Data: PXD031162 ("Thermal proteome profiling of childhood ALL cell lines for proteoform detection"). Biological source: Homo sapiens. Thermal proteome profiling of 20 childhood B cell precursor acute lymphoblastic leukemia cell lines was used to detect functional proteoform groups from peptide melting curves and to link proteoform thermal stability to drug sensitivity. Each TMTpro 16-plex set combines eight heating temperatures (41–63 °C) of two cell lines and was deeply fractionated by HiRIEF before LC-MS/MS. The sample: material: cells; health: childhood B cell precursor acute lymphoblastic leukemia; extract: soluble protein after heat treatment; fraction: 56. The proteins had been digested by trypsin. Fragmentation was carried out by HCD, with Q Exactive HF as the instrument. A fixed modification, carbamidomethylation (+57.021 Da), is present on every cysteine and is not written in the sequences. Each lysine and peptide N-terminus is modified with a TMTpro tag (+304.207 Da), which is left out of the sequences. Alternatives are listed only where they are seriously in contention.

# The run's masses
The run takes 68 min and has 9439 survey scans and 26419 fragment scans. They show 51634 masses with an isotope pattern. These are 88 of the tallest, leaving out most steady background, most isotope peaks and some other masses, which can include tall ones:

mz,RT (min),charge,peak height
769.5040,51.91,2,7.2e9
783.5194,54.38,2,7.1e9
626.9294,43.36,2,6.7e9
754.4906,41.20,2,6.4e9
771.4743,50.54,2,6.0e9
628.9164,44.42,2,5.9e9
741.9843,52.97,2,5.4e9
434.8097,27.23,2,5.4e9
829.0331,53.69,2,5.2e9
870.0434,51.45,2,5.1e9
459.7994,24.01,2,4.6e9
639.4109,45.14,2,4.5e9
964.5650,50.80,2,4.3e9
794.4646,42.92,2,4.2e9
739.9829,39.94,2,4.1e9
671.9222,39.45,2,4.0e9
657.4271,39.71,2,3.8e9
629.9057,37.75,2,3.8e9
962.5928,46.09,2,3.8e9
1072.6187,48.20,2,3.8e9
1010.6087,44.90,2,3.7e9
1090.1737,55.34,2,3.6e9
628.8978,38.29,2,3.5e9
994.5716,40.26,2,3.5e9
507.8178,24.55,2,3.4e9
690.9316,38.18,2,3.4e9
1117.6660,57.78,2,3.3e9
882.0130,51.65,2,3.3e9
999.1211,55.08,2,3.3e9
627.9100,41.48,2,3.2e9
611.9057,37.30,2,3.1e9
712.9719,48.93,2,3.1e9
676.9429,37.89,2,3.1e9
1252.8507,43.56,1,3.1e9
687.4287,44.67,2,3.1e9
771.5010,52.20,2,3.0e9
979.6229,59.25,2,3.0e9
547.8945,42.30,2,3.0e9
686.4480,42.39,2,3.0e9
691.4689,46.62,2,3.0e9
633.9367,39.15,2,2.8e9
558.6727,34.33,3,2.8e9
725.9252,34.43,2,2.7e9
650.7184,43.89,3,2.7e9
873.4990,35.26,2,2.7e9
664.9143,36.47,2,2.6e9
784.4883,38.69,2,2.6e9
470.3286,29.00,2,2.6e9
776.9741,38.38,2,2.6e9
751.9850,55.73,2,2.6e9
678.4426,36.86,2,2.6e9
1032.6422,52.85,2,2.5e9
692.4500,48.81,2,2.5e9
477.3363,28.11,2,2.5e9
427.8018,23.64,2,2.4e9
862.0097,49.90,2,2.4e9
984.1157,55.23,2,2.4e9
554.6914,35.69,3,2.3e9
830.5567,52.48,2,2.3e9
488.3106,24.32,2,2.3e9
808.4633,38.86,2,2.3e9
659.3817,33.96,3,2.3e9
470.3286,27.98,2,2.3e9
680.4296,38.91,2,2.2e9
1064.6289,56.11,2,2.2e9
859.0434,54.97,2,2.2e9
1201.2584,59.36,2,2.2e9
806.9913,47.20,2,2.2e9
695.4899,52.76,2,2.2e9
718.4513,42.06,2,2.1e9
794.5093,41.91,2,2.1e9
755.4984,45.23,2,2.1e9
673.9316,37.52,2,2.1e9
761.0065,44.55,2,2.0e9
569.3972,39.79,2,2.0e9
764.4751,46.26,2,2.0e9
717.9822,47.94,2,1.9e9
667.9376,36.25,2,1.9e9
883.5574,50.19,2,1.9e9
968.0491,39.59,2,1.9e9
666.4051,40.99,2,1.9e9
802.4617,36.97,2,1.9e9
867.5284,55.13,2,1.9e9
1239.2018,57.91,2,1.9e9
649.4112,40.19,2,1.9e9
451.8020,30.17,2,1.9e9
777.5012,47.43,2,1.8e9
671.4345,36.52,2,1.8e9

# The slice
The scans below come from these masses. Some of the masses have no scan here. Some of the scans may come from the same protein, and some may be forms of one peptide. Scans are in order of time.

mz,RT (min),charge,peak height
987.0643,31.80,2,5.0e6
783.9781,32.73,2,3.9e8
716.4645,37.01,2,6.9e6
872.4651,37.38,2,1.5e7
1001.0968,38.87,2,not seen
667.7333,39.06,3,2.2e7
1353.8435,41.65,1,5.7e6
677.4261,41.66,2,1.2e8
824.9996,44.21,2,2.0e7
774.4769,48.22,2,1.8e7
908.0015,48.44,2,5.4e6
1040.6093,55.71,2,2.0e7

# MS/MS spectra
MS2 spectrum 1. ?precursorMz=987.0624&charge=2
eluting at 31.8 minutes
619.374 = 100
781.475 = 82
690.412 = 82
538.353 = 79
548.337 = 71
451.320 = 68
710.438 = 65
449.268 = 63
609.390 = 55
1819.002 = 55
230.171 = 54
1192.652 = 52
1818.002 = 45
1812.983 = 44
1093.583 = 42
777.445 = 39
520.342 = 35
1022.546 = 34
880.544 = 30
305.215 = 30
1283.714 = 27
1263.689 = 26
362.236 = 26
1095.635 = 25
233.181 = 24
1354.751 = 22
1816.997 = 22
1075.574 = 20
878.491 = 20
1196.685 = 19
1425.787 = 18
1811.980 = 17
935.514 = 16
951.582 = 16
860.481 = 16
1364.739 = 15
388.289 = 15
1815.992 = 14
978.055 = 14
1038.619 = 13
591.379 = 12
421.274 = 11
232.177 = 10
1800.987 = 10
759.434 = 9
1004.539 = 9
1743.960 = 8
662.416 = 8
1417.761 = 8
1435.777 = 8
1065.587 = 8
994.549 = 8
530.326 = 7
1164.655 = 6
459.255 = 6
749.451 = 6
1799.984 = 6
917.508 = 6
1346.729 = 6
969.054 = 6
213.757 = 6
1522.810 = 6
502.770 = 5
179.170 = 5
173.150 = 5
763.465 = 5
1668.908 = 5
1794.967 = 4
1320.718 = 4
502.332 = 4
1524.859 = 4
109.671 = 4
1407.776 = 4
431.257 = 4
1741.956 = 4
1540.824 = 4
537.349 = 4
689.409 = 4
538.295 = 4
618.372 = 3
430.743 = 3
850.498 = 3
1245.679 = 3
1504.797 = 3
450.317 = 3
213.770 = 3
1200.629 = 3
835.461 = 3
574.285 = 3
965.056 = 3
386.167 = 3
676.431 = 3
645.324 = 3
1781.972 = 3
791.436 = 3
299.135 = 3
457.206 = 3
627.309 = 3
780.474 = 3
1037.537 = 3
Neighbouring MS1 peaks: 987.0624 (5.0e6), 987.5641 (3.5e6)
Identified fragments:
  305.215 whole tag
  362.236 b1
  421.274 a2
  431.257 b2-H2O
  449.268 b2
  451.320 y1
  520.342 a3
  530.326 b3-H2O
  538.353 y2
  548.337 b3
  591.379 y3-H2O
  609.390 y3
  619.374 b4
  662.416 a5
  690.412 b5
  710.438 y4
  749.451 a6
  759.434 b6-H2O
  763.465 y5-H2O
  777.445 b6
  781.475 y5
  850.498 a7
  860.481 b7-H2O
  878.491 b7
  880.544 y6
  917.508 b8-H2O
  935.514 b8
  951.582 y7
  978.055 precursor-H2O(2+)
  994.549 a9
  1004.539 b9-H2O
  1022.546 b9
  1038.619 y8
  1065.587 a10
  1075.574 b10-H2O
  1093.583 b10
  1095.635 y9
  1164.655 a11
  1192.652 b11
  1196.685 y10
  1245.679 b12-H2O
  1263.689 b12
  1283.714 y11
  1346.729 b13-H2O
  1354.751 y12
  1364.739 b13
  1407.776 y13-H2O
  1417.761 b14-H2O
  1425.787 y13
  1435.777 b14
  1504.797 b15-H2O
  1522.810 b15
  1524.859 y14
Peptide call: GSVAASTGSAVATASK
Probability correct: 99%
From: Elongator complex protein 4 (ELP4, Q96EB1)

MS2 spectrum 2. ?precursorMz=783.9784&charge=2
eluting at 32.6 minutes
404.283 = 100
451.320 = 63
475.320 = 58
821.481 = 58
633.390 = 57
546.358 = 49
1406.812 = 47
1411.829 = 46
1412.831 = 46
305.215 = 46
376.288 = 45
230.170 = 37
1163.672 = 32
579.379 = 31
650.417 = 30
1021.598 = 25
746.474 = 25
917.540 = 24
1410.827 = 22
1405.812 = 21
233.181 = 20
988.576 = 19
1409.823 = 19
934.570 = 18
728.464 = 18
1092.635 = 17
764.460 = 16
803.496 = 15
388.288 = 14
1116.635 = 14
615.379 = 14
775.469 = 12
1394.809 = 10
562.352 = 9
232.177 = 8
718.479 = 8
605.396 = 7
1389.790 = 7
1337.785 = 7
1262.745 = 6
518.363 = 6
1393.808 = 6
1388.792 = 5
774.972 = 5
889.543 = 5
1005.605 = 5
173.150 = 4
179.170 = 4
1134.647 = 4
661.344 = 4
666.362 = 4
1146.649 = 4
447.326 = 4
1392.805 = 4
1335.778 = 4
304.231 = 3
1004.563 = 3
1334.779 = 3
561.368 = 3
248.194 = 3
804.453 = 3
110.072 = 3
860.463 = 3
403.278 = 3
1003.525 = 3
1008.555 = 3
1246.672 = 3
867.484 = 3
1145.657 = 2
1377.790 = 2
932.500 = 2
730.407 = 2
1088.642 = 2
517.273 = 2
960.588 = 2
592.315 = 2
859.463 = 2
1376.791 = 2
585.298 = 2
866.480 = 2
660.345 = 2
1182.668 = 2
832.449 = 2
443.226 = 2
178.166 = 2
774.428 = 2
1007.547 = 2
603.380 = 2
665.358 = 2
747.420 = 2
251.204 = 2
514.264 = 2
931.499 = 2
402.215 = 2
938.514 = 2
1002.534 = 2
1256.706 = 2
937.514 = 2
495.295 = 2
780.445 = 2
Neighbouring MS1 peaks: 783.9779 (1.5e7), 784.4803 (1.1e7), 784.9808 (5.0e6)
Identified fragments:
  305.215 whole tag
  376.288 a1
  404.283 b1
  447.326 a2
  451.320 y1
  475.320 b2
  518.363 a3
  546.358 b3
  561.368 y2-H2O
  562.352 y2-NH3
  579.379 y2
  605.396 a4
  615.379 b4-H2O
  633.390 b4
  650.417 y3
  718.479 a5
  728.464 b5-H2O
  746.474 b5
  764.460 y4
  774.972 precursor-H2O(2+)
  775.469 precursor-NH3(2+)
  803.496 b6
  804.453 y5-NH3
  821.481 y5
  889.543 a7
  917.540 b7
  934.570 y6
  988.576 b8
  1004.563 y7-NH3
  1021.598 y7
  1088.642 a9
  1092.635 y8
  1116.635 b9
  1145.657 y9-H2O
  1146.649 y9-NH3
  1163.672 y9
Peptide call: VAASIGNAQK
Probability correct: 99%
From: PDZ and LIM domain protein 1 (PDLIM1, O00151)

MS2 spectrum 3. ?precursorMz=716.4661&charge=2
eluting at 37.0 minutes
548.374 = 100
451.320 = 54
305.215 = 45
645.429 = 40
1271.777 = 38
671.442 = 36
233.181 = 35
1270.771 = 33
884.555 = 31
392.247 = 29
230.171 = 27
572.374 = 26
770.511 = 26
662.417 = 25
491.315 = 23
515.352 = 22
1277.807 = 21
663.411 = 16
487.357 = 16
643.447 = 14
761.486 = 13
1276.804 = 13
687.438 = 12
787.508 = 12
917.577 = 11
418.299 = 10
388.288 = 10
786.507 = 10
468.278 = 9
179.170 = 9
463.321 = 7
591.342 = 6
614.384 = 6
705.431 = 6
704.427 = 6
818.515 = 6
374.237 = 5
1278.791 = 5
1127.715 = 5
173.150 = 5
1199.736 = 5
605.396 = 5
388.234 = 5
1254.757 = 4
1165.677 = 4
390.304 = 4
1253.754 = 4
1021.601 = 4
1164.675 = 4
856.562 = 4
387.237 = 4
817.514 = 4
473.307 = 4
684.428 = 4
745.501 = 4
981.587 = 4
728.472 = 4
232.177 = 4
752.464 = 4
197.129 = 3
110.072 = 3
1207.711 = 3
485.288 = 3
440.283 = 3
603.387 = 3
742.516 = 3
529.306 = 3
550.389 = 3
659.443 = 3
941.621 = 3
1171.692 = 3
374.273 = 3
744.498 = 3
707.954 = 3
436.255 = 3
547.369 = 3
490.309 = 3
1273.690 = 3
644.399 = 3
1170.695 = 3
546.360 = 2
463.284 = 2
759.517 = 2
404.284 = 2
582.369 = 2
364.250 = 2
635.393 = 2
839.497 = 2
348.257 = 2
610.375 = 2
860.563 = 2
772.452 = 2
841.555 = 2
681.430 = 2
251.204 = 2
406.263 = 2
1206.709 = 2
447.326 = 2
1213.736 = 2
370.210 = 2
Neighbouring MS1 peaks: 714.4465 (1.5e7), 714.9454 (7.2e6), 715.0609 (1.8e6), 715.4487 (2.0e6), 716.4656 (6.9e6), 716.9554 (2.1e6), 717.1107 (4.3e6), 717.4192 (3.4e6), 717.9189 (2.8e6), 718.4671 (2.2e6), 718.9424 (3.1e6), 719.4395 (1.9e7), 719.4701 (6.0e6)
Identified fragments:
  305.215 whole tag
  370.210 GVVN internal
  374.273 a1
  451.320 y1
  487.357 a2
  515.352 b2
  548.374 y2
  572.374 b3
  643.447 a4
  662.417 y3
  671.442 b4
  707.954 precursor-NH3(2+)
  742.516 a5
  761.486 y4
  770.511 b5
  856.562 a6
  884.555 b6
  917.577 y6
Peptide call: PIGVVNPK
Probability correct: 99%
From: Neurobeachin-like protein 2 (NBEAL2, Q6ZNJ1)

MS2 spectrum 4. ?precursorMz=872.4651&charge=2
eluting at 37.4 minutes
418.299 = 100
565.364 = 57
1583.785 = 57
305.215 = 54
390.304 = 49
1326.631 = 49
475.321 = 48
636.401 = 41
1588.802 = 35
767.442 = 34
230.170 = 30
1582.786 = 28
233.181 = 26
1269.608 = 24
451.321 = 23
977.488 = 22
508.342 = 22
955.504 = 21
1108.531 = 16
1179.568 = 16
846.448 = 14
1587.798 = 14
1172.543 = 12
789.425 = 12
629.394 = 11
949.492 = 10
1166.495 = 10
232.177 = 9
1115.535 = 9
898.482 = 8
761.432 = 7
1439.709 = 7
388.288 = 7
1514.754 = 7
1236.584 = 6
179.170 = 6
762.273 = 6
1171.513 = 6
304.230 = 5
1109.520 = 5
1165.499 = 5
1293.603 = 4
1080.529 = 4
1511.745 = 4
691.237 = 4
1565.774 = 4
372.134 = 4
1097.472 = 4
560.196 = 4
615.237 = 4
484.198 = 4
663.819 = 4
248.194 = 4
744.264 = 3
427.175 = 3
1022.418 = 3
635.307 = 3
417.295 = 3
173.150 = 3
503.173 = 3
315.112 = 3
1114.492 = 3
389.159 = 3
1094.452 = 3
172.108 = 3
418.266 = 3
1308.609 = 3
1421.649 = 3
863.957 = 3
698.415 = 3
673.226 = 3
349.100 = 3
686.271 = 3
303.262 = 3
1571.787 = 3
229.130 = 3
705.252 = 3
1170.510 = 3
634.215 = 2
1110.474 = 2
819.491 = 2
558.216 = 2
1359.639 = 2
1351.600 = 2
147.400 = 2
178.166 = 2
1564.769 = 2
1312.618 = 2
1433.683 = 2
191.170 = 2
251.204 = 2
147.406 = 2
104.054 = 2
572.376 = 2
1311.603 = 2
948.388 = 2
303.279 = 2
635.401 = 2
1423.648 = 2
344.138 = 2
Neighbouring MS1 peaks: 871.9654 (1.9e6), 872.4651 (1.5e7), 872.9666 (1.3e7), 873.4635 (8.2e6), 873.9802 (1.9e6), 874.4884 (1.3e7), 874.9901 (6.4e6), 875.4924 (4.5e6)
Identified fragments:
  104.054 imm(M)
  305.215 whole tag
  315.112 PGC internal
  349.100 CGM internal
  372.134 GPGC internal
  390.304 a1
  418.299 b1
  451.321 y1
  475.321 b2
  503.173 PGCGM internal
  508.342 y2
  565.364 y3
  572.376 b3
  629.394 b4
  634.215 PGCGMM internal
  635.307 y10(2+)
  636.401 y4
  663.819 y11(2+)
  761.432 a5
  767.442 y5
  789.425 b5
  846.448 b6
  863.957 precursor-NH3(2+)
  898.482 y6
  949.492 a7
  955.504 y7
  977.488 b7
  1080.529 a8
  1108.531 b8
  1115.535 y8
  1179.568 b9
  1236.584 b10
  1269.608 y10
  1293.603 b11
  1326.631 y11
Peptide call: LGPGCGMMAGGK
Probability correct: 99%
From: Elongator complex protein 4 (ELP4, Q96EB1)

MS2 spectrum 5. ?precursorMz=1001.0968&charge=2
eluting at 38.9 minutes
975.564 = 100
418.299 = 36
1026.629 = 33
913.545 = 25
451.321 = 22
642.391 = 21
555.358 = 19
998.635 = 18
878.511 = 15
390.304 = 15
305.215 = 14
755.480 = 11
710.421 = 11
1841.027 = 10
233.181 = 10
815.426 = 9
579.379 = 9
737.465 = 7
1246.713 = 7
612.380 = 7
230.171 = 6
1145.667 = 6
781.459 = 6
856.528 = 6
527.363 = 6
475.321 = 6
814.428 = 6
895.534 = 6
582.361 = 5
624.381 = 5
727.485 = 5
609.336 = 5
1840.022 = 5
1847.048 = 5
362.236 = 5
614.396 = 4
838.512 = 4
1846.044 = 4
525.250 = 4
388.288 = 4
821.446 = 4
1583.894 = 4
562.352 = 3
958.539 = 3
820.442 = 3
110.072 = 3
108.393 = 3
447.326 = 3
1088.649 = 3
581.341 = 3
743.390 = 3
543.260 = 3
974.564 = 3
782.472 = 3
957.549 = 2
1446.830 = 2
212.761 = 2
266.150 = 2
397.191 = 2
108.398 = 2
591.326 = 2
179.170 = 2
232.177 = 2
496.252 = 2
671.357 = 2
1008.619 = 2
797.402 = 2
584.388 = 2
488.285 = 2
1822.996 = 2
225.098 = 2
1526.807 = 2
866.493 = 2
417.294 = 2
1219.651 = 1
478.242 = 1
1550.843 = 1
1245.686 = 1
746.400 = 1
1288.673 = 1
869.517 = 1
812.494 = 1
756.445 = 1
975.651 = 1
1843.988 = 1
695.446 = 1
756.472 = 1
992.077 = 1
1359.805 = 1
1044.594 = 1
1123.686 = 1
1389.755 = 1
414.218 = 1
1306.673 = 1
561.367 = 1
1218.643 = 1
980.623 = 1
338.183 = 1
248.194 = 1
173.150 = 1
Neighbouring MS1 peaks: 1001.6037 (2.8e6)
Identified fragments:
  110.072 imm(H)
  225.098 HS internal
  266.150 PPA internal
  305.215 whole tag
  338.183 HSI internal
  390.304 a1
  397.191 PPAM internal
  418.299 b1
  451.321 y1
  488.285 y6(2+)
  525.250 PPAMQ internal
  527.363 a2
  555.358 b2
  561.367 y2-H2O
  579.379 y2
  614.396 a3
  624.381 b3-H2O
  642.391 b3
  710.421 y3
  727.485 a4
  737.465 b4-H2O
  755.480 b4
  781.459 y4
  838.512 b5-H2O
  856.528 b5
  878.511 y5
  895.534 b6-H2O
  913.545 b6
  958.539 y6-NH3
  975.564 y6
  998.635 a7
  1008.619 b7-H2O
  1026.629 b7
  1088.649 y7
  1123.686 b8
  1145.667 y8
  1246.713 y9
  1359.805 y10
  1446.830 y11
  1583.894 y12
Peptide call: IHSITGLPPAMQK
Probability correct: 99%
From: Ubiquitin domain-containing protein UBFD1 (UBFD1, O14562)

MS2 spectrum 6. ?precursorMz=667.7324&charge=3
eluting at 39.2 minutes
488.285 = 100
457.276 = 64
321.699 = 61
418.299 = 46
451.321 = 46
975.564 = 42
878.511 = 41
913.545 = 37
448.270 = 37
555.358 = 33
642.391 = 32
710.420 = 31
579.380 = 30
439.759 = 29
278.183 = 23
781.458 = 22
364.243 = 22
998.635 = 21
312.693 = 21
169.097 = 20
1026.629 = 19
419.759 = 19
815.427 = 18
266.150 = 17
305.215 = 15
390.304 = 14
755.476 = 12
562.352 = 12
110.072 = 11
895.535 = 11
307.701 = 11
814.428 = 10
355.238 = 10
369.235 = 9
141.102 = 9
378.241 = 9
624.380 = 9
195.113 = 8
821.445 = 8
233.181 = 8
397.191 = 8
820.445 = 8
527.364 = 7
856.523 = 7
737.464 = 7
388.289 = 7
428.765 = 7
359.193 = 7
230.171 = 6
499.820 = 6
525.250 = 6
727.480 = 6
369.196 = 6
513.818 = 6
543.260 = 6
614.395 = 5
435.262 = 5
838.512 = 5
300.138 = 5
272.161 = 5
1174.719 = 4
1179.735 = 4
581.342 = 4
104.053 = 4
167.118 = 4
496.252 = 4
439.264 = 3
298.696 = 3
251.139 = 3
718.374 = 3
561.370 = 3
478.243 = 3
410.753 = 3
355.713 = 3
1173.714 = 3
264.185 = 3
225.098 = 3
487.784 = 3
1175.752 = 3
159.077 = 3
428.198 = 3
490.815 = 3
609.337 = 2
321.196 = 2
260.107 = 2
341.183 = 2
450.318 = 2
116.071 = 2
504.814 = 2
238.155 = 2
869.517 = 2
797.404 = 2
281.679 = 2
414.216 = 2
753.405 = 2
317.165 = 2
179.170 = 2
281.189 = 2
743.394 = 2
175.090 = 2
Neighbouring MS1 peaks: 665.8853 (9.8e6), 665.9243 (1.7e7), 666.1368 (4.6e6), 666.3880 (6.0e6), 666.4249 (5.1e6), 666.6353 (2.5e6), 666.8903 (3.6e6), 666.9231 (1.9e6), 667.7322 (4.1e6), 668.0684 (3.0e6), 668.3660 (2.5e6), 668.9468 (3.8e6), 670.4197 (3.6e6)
The same neutral mass as scan 5, in a different charge state and at about the same time. The peaks in common include scan 5's b7, y1, y2, y3, y4, y5, y6 and y6(2+).
Identified fragments:
  104.053 imm(M)
  110.072 imm(H)
  141.102 PA-CO internal
  159.077 TG internal
  167.118 PP-CO internal
  169.097 PA internal
  195.113 PP internal
  225.098 HS internal
  260.107 MQ internal
  266.150 PPA internal
  272.161 ITG internal
  278.183 b2(2+)
  281.679 y2-NH3(2+)
  300.138 PAM internal
  305.215 whole tag
  312.693 b3-H2O(2+)
  321.699 b3(2+)
  355.713 y3(2+)
  359.193 SITG internal
  369.235 b4-H2O(2+)
  378.241 b4(2+)
  390.304 a1
  397.191 PPAM internal
  418.299 b1
  419.759 b5-H2O(2+)
  428.198 PAMQ internal
  428.765 b5(2+)
  439.759 y5(2+)
  448.270 b6-H2O(2+)
  451.321 y1
  457.276 b6(2+)
  488.285 y6(2+)
  504.814 b7-H2O(2+)
  513.818 b7(2+)
  525.250 PPAMQ internal
  527.364 a2
  555.358 b2
  561.370 y2-H2O
  579.380 y2
  614.395 a3
  624.380 b3-H2O
  642.391 b3
  710.420 y3
  727.480 a4
  737.464 b4-H2O
  755.476 b4
  781.458 y4
  838.512 b5-H2O
  856.523 b5
  878.511 y5
  895.535 b6-H2O
  913.545 b6
  975.564 y6
  998.635 a7
  1026.629 b7
Peptide call: IHSITGLPPAMQK
Probability correct: 99%
From: Ubiquitin domain-containing protein UBFD1 (UBFD1, O14562)

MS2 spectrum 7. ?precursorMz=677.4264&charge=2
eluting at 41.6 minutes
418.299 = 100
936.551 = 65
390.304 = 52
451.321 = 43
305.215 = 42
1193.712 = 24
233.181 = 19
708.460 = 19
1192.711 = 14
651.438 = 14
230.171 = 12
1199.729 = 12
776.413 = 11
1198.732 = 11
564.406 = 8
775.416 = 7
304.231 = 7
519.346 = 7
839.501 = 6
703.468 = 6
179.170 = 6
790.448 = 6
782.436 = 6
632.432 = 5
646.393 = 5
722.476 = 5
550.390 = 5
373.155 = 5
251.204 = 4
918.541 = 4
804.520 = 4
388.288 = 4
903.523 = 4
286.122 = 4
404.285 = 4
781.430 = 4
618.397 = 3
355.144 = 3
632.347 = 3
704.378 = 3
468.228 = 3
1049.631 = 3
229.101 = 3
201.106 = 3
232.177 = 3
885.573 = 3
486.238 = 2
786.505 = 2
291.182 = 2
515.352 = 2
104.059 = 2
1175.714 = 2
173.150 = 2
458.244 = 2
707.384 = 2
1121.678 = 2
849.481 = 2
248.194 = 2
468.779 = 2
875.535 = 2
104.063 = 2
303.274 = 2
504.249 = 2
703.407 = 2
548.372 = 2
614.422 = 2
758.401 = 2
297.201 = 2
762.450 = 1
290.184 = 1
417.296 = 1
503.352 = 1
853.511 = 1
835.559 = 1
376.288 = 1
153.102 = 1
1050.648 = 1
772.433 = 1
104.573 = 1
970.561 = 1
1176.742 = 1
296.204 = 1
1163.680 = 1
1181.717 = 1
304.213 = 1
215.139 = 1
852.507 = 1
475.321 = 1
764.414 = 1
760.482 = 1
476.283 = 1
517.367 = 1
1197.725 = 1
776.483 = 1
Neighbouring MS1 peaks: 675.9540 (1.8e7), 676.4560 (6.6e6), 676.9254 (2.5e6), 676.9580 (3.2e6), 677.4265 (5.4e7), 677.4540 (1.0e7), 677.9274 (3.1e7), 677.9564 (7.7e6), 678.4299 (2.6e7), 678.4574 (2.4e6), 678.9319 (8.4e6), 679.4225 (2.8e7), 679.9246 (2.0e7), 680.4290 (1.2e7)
Identified fragments:
  201.106 PM-CO internal
  229.101 PM internal
  286.122 PMG internal
  305.215 whole tag
  373.155 PMGS internal
  390.304 a1
  418.299 b1
  451.321 y1
  468.779 y6(2+)
  486.238 PMGSI internal
  515.352 b2
  564.406 y2
  618.397 a3
  646.393 b3
  651.438 y3
  703.407 b4
  708.460 y4
  762.450 a5
  772.433 b5-H2O
  790.448 b5
  839.501 y5
  875.535 a6
  903.523 b6
  918.541 y6-H2O
  936.551 y6
Peptide call: LPMGSIK
Probability correct: 99%
From: Ubiquitin domain-containing protein UBFD1 (UBFD1, O14562)

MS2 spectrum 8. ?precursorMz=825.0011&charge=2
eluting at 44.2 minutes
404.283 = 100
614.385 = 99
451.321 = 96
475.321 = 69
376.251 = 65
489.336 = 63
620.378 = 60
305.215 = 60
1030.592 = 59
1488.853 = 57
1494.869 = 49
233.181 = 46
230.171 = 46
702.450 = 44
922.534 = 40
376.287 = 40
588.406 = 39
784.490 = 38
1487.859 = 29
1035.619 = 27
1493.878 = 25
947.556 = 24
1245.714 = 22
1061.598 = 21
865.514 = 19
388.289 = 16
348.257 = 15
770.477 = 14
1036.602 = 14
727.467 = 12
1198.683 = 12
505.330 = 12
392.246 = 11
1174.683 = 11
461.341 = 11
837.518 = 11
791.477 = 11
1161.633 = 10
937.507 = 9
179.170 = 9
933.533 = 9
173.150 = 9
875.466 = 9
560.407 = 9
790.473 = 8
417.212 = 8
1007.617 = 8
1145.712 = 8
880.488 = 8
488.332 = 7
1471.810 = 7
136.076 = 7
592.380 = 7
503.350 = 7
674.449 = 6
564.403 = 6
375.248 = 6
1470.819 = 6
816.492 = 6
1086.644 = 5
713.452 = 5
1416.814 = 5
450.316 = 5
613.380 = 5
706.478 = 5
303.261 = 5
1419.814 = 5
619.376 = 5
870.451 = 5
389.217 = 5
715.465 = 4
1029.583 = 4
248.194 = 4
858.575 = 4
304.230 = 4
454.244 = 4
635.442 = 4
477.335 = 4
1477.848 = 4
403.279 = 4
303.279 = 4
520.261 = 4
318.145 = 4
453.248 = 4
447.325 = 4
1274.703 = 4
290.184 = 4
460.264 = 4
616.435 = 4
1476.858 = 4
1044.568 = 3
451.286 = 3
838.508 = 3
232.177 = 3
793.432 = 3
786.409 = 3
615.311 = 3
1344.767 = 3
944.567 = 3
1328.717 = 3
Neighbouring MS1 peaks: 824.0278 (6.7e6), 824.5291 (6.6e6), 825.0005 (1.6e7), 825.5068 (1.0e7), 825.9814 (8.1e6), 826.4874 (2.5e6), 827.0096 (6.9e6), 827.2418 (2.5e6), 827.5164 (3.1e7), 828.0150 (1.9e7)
Identified fragments:
  136.076 imm(Y)
  305.215 whole tag
  376.287 a1
  404.283 b1
  447.325 a2
  451.321 y1
  475.321 b2
  560.407 a3
  588.406 b3
  614.385 y2
  674.449 a4
  702.450 b4
  727.467 y3
  784.490 y4
  816.492 precursor-NH3(2+)
  837.518 a5
  865.514 b5
  922.534 b6
  947.556 y5
  1007.617 a7
  1035.619 b7
  1044.568 y6-NH3
  1061.598 y6
  1174.683 y7
  1198.683 b8
  1245.714 y8
Peptide call: VALNYGIYK
Probability correct: 99%
From: Heat shock protein 105 kDa (HSPH1, Q92598)

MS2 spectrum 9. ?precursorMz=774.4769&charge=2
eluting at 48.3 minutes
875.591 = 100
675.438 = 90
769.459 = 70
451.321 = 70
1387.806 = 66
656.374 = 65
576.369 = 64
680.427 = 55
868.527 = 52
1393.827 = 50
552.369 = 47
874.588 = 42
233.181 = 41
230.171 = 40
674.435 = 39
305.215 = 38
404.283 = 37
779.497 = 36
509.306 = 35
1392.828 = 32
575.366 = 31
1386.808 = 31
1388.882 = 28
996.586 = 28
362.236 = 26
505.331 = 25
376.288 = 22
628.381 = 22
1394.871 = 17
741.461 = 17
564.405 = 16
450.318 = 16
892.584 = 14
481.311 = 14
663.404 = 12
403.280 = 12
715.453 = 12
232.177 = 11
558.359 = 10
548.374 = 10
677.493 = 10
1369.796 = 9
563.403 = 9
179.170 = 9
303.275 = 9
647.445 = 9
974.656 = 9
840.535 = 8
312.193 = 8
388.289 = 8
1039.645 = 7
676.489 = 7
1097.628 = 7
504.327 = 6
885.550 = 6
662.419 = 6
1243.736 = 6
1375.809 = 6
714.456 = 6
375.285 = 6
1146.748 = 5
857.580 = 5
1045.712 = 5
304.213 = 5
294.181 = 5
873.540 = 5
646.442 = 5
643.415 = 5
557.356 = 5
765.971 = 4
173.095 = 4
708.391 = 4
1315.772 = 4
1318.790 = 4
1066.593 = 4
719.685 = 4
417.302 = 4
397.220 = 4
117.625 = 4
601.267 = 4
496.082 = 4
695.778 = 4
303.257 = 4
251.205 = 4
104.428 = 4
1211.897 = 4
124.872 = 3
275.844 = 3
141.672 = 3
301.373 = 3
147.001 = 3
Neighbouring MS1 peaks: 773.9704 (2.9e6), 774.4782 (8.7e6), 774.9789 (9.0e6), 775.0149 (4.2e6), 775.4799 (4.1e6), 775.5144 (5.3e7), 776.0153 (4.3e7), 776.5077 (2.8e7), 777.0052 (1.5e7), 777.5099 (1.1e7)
Identified fragments:
  305.215 whole tag
  362.236 b1
  451.321 y1
  481.311 a2
  509.306 b2
  552.369 y2
  628.381 a3
  656.374 b3
  662.419 y3-H2O
  663.404 y3-NH3
  680.427 y3
  741.461 a4
  765.971 precursor-NH3(2+)
  769.459 b4
  779.497 y4
  840.535 a5
  868.527 b5
  892.584 y5
  996.586 b6
  1039.645 y6
  1097.628 b7
Peptide call: GFFLVQTK
Probability correct: 99%
From: Protein XRP2 (RP2, O75695)

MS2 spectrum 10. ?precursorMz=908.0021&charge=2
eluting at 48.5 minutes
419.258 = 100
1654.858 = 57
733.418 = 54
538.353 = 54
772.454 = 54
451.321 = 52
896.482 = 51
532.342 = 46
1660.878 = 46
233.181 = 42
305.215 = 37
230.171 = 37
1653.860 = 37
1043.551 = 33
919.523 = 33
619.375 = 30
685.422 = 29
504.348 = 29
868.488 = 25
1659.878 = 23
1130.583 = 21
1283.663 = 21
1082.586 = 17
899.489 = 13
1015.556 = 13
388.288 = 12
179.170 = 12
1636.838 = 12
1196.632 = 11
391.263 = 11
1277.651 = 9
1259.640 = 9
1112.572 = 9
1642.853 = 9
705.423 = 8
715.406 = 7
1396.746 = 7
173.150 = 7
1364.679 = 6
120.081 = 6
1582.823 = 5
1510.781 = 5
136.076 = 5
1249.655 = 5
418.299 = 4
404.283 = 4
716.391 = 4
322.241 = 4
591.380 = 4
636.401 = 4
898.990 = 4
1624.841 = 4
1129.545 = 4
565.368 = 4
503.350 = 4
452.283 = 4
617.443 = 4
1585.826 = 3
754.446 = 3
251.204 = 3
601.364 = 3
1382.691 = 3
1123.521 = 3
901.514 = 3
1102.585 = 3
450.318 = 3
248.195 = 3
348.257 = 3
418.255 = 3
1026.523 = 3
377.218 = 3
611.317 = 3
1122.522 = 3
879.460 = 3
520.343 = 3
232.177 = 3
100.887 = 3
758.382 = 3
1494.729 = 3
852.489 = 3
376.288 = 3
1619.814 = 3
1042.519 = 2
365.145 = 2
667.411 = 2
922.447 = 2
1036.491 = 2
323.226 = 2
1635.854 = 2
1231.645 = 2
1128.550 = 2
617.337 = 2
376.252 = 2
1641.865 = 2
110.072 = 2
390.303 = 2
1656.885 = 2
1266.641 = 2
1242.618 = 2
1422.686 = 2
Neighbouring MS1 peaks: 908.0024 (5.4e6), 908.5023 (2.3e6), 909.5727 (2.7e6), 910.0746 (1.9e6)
Identified fragments:
  120.081 imm(F)
  136.076 imm(Y)
  305.215 whole tag
  365.145 SNY internal
  391.263 a1
  419.258 b1
  451.321 y1
  504.348 a2
  520.343 y2-H2O
  532.342 b2
  538.353 y2
  591.380 a3
  601.364 b3-H2O
  619.375 b3
  667.411 y3-H2O
  685.422 y3
  705.423 a4
  715.406 b4-H2O
  716.391 b4-NH3
  733.418 b4
  754.446 y4-H2O
  772.454 y4
  868.488 a5
  879.460 b5-NH3
  896.482 b5
  898.990 precursor-H2O(2+)
  899.489 precursor-NH3(2+)
  901.514 y5-H2O
  919.523 y5
  1015.556 a6
  1026.523 b6-NH3
  1043.551 b6
  1082.586 y6
  1102.585 a7
  1112.572 b7-H2O
  1130.583 b7
  1196.632 y7
  1249.655 a8
  1259.640 b8-H2O
  1266.641 y8-NH3
  1277.651 b8
  1283.663 y8
  1364.679 b9
  1396.746 y9
Peptide call: NISNYFSFSK
Probability correct: 99%
From: Neurobeachin-like protein 2 (NBEAL2, Q6ZNJ1)

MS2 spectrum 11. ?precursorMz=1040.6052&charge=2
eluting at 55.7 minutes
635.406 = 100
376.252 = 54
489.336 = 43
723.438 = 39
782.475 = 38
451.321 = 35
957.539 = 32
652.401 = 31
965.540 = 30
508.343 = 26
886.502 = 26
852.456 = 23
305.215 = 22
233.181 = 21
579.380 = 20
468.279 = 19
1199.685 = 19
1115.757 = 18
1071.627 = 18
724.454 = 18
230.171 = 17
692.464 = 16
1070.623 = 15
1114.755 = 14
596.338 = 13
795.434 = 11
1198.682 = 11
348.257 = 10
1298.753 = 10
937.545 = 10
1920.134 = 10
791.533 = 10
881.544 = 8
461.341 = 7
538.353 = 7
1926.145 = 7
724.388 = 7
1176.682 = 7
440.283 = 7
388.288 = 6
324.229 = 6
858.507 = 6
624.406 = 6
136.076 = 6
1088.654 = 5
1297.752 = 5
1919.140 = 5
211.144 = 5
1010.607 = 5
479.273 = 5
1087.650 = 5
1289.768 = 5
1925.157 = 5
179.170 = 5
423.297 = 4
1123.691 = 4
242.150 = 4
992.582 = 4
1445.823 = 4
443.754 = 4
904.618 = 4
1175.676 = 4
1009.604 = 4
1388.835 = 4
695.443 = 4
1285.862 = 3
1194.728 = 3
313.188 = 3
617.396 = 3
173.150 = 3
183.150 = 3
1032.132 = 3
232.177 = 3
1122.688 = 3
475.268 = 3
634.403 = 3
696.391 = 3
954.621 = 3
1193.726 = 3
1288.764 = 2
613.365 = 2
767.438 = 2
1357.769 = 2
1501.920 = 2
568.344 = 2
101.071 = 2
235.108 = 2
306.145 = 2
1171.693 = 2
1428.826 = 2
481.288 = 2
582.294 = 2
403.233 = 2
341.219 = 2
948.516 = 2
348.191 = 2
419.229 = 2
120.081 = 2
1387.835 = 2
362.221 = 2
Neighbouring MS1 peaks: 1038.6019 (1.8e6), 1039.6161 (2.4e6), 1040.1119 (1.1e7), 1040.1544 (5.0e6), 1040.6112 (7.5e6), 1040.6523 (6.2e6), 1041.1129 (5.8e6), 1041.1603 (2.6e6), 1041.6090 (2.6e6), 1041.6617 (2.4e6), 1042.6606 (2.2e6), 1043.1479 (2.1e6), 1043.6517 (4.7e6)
Identified fragments:
  101.071 imm(Q)
  120.081 imm(F)
  136.076 imm(Y)
  235.108 YA internal
  242.150 LQ internal
  305.215 whole tag
  306.145 AYA internal
  313.188 ALQ internal
  341.219 LQV internal
  348.191 IYA internal
  348.257 a1
  376.252 b1
  419.229 AYAL internal
  451.321 y1
  461.341 a2
  489.336 b2
  538.353 y2
  617.396 y3-H2O
  624.406 a3
  635.406 y3
  652.401 b3
  695.443 a4
  723.438 b4
  782.475 y4
  858.507 a5
  881.544 y5
  886.502 b5
  957.539 b6
  992.582 y6-NH3
  1009.604 y6
  1010.607 y6+i
  1070.623 b7
  1071.627 b7+i
  1122.688 y7
  1123.691 y7+i
  1193.726 y8
  1194.728 y8+i
  1198.682 b8
  1199.685 b8+i
  1297.752 b9
  1298.753 b9+i
Peptide call: AIYAYALQVFPSK picked at isotope +1
Probability correct: 55%
Lower-ranked matches: AIYAYALQ(deam)VFPSK (prob. 35%)
The extra dalton could be deamidation or an isotope peak.
From: Pre-mRNA-processing factor 6 (PRPF6, O94906)

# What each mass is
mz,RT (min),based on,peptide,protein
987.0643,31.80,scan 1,GSVAASTGSAVATASK,ELP4
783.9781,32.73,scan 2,VAASIGNAQK,PDLIM1
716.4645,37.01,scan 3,PIGVVNPK,NBEAL2
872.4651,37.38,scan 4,LGPGCGMMAGGK,ELP4
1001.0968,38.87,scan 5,IHSITGLPPAMQK,UBFD1
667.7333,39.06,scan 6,IHSITGLPPAMQK,UBFD1
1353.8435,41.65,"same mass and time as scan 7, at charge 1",LPMGSIK,UBFD1
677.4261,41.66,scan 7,LPMGSIK,UBFD1
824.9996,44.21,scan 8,VALNYGIYK,HSPH1
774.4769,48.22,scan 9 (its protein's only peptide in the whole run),GFFLVQTK,RP2 (rests on one peptide)
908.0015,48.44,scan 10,NISNYFSFSK,NBEAL2
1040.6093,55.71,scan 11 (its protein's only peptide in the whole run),AIYAYALQVFPSK picked at isotope +1 (uncertain),PRPF6 (rests on one peptide)

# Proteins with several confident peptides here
- Scans 1 and 4: 2 peptides of Elongator complex protein 4 (ELP4, Q96EB1). These scans cover residues 8-23 and 408-419 of its 424 residues.
- Scans 3 and 10: 2 peptides of Neurobeachin-like protein 2 (NBEAL2, Q6ZNJ1). These scans cover residues 2125-2132 and 2428-2437 of its 2754 residues.
- Scans 5, 6 and 7: 2 peptides of Ubiquitin domain-containing protein UBFD1 (UBFD1, O14562). These scans cover residues 114-126 and 251-257 of its 309 residues.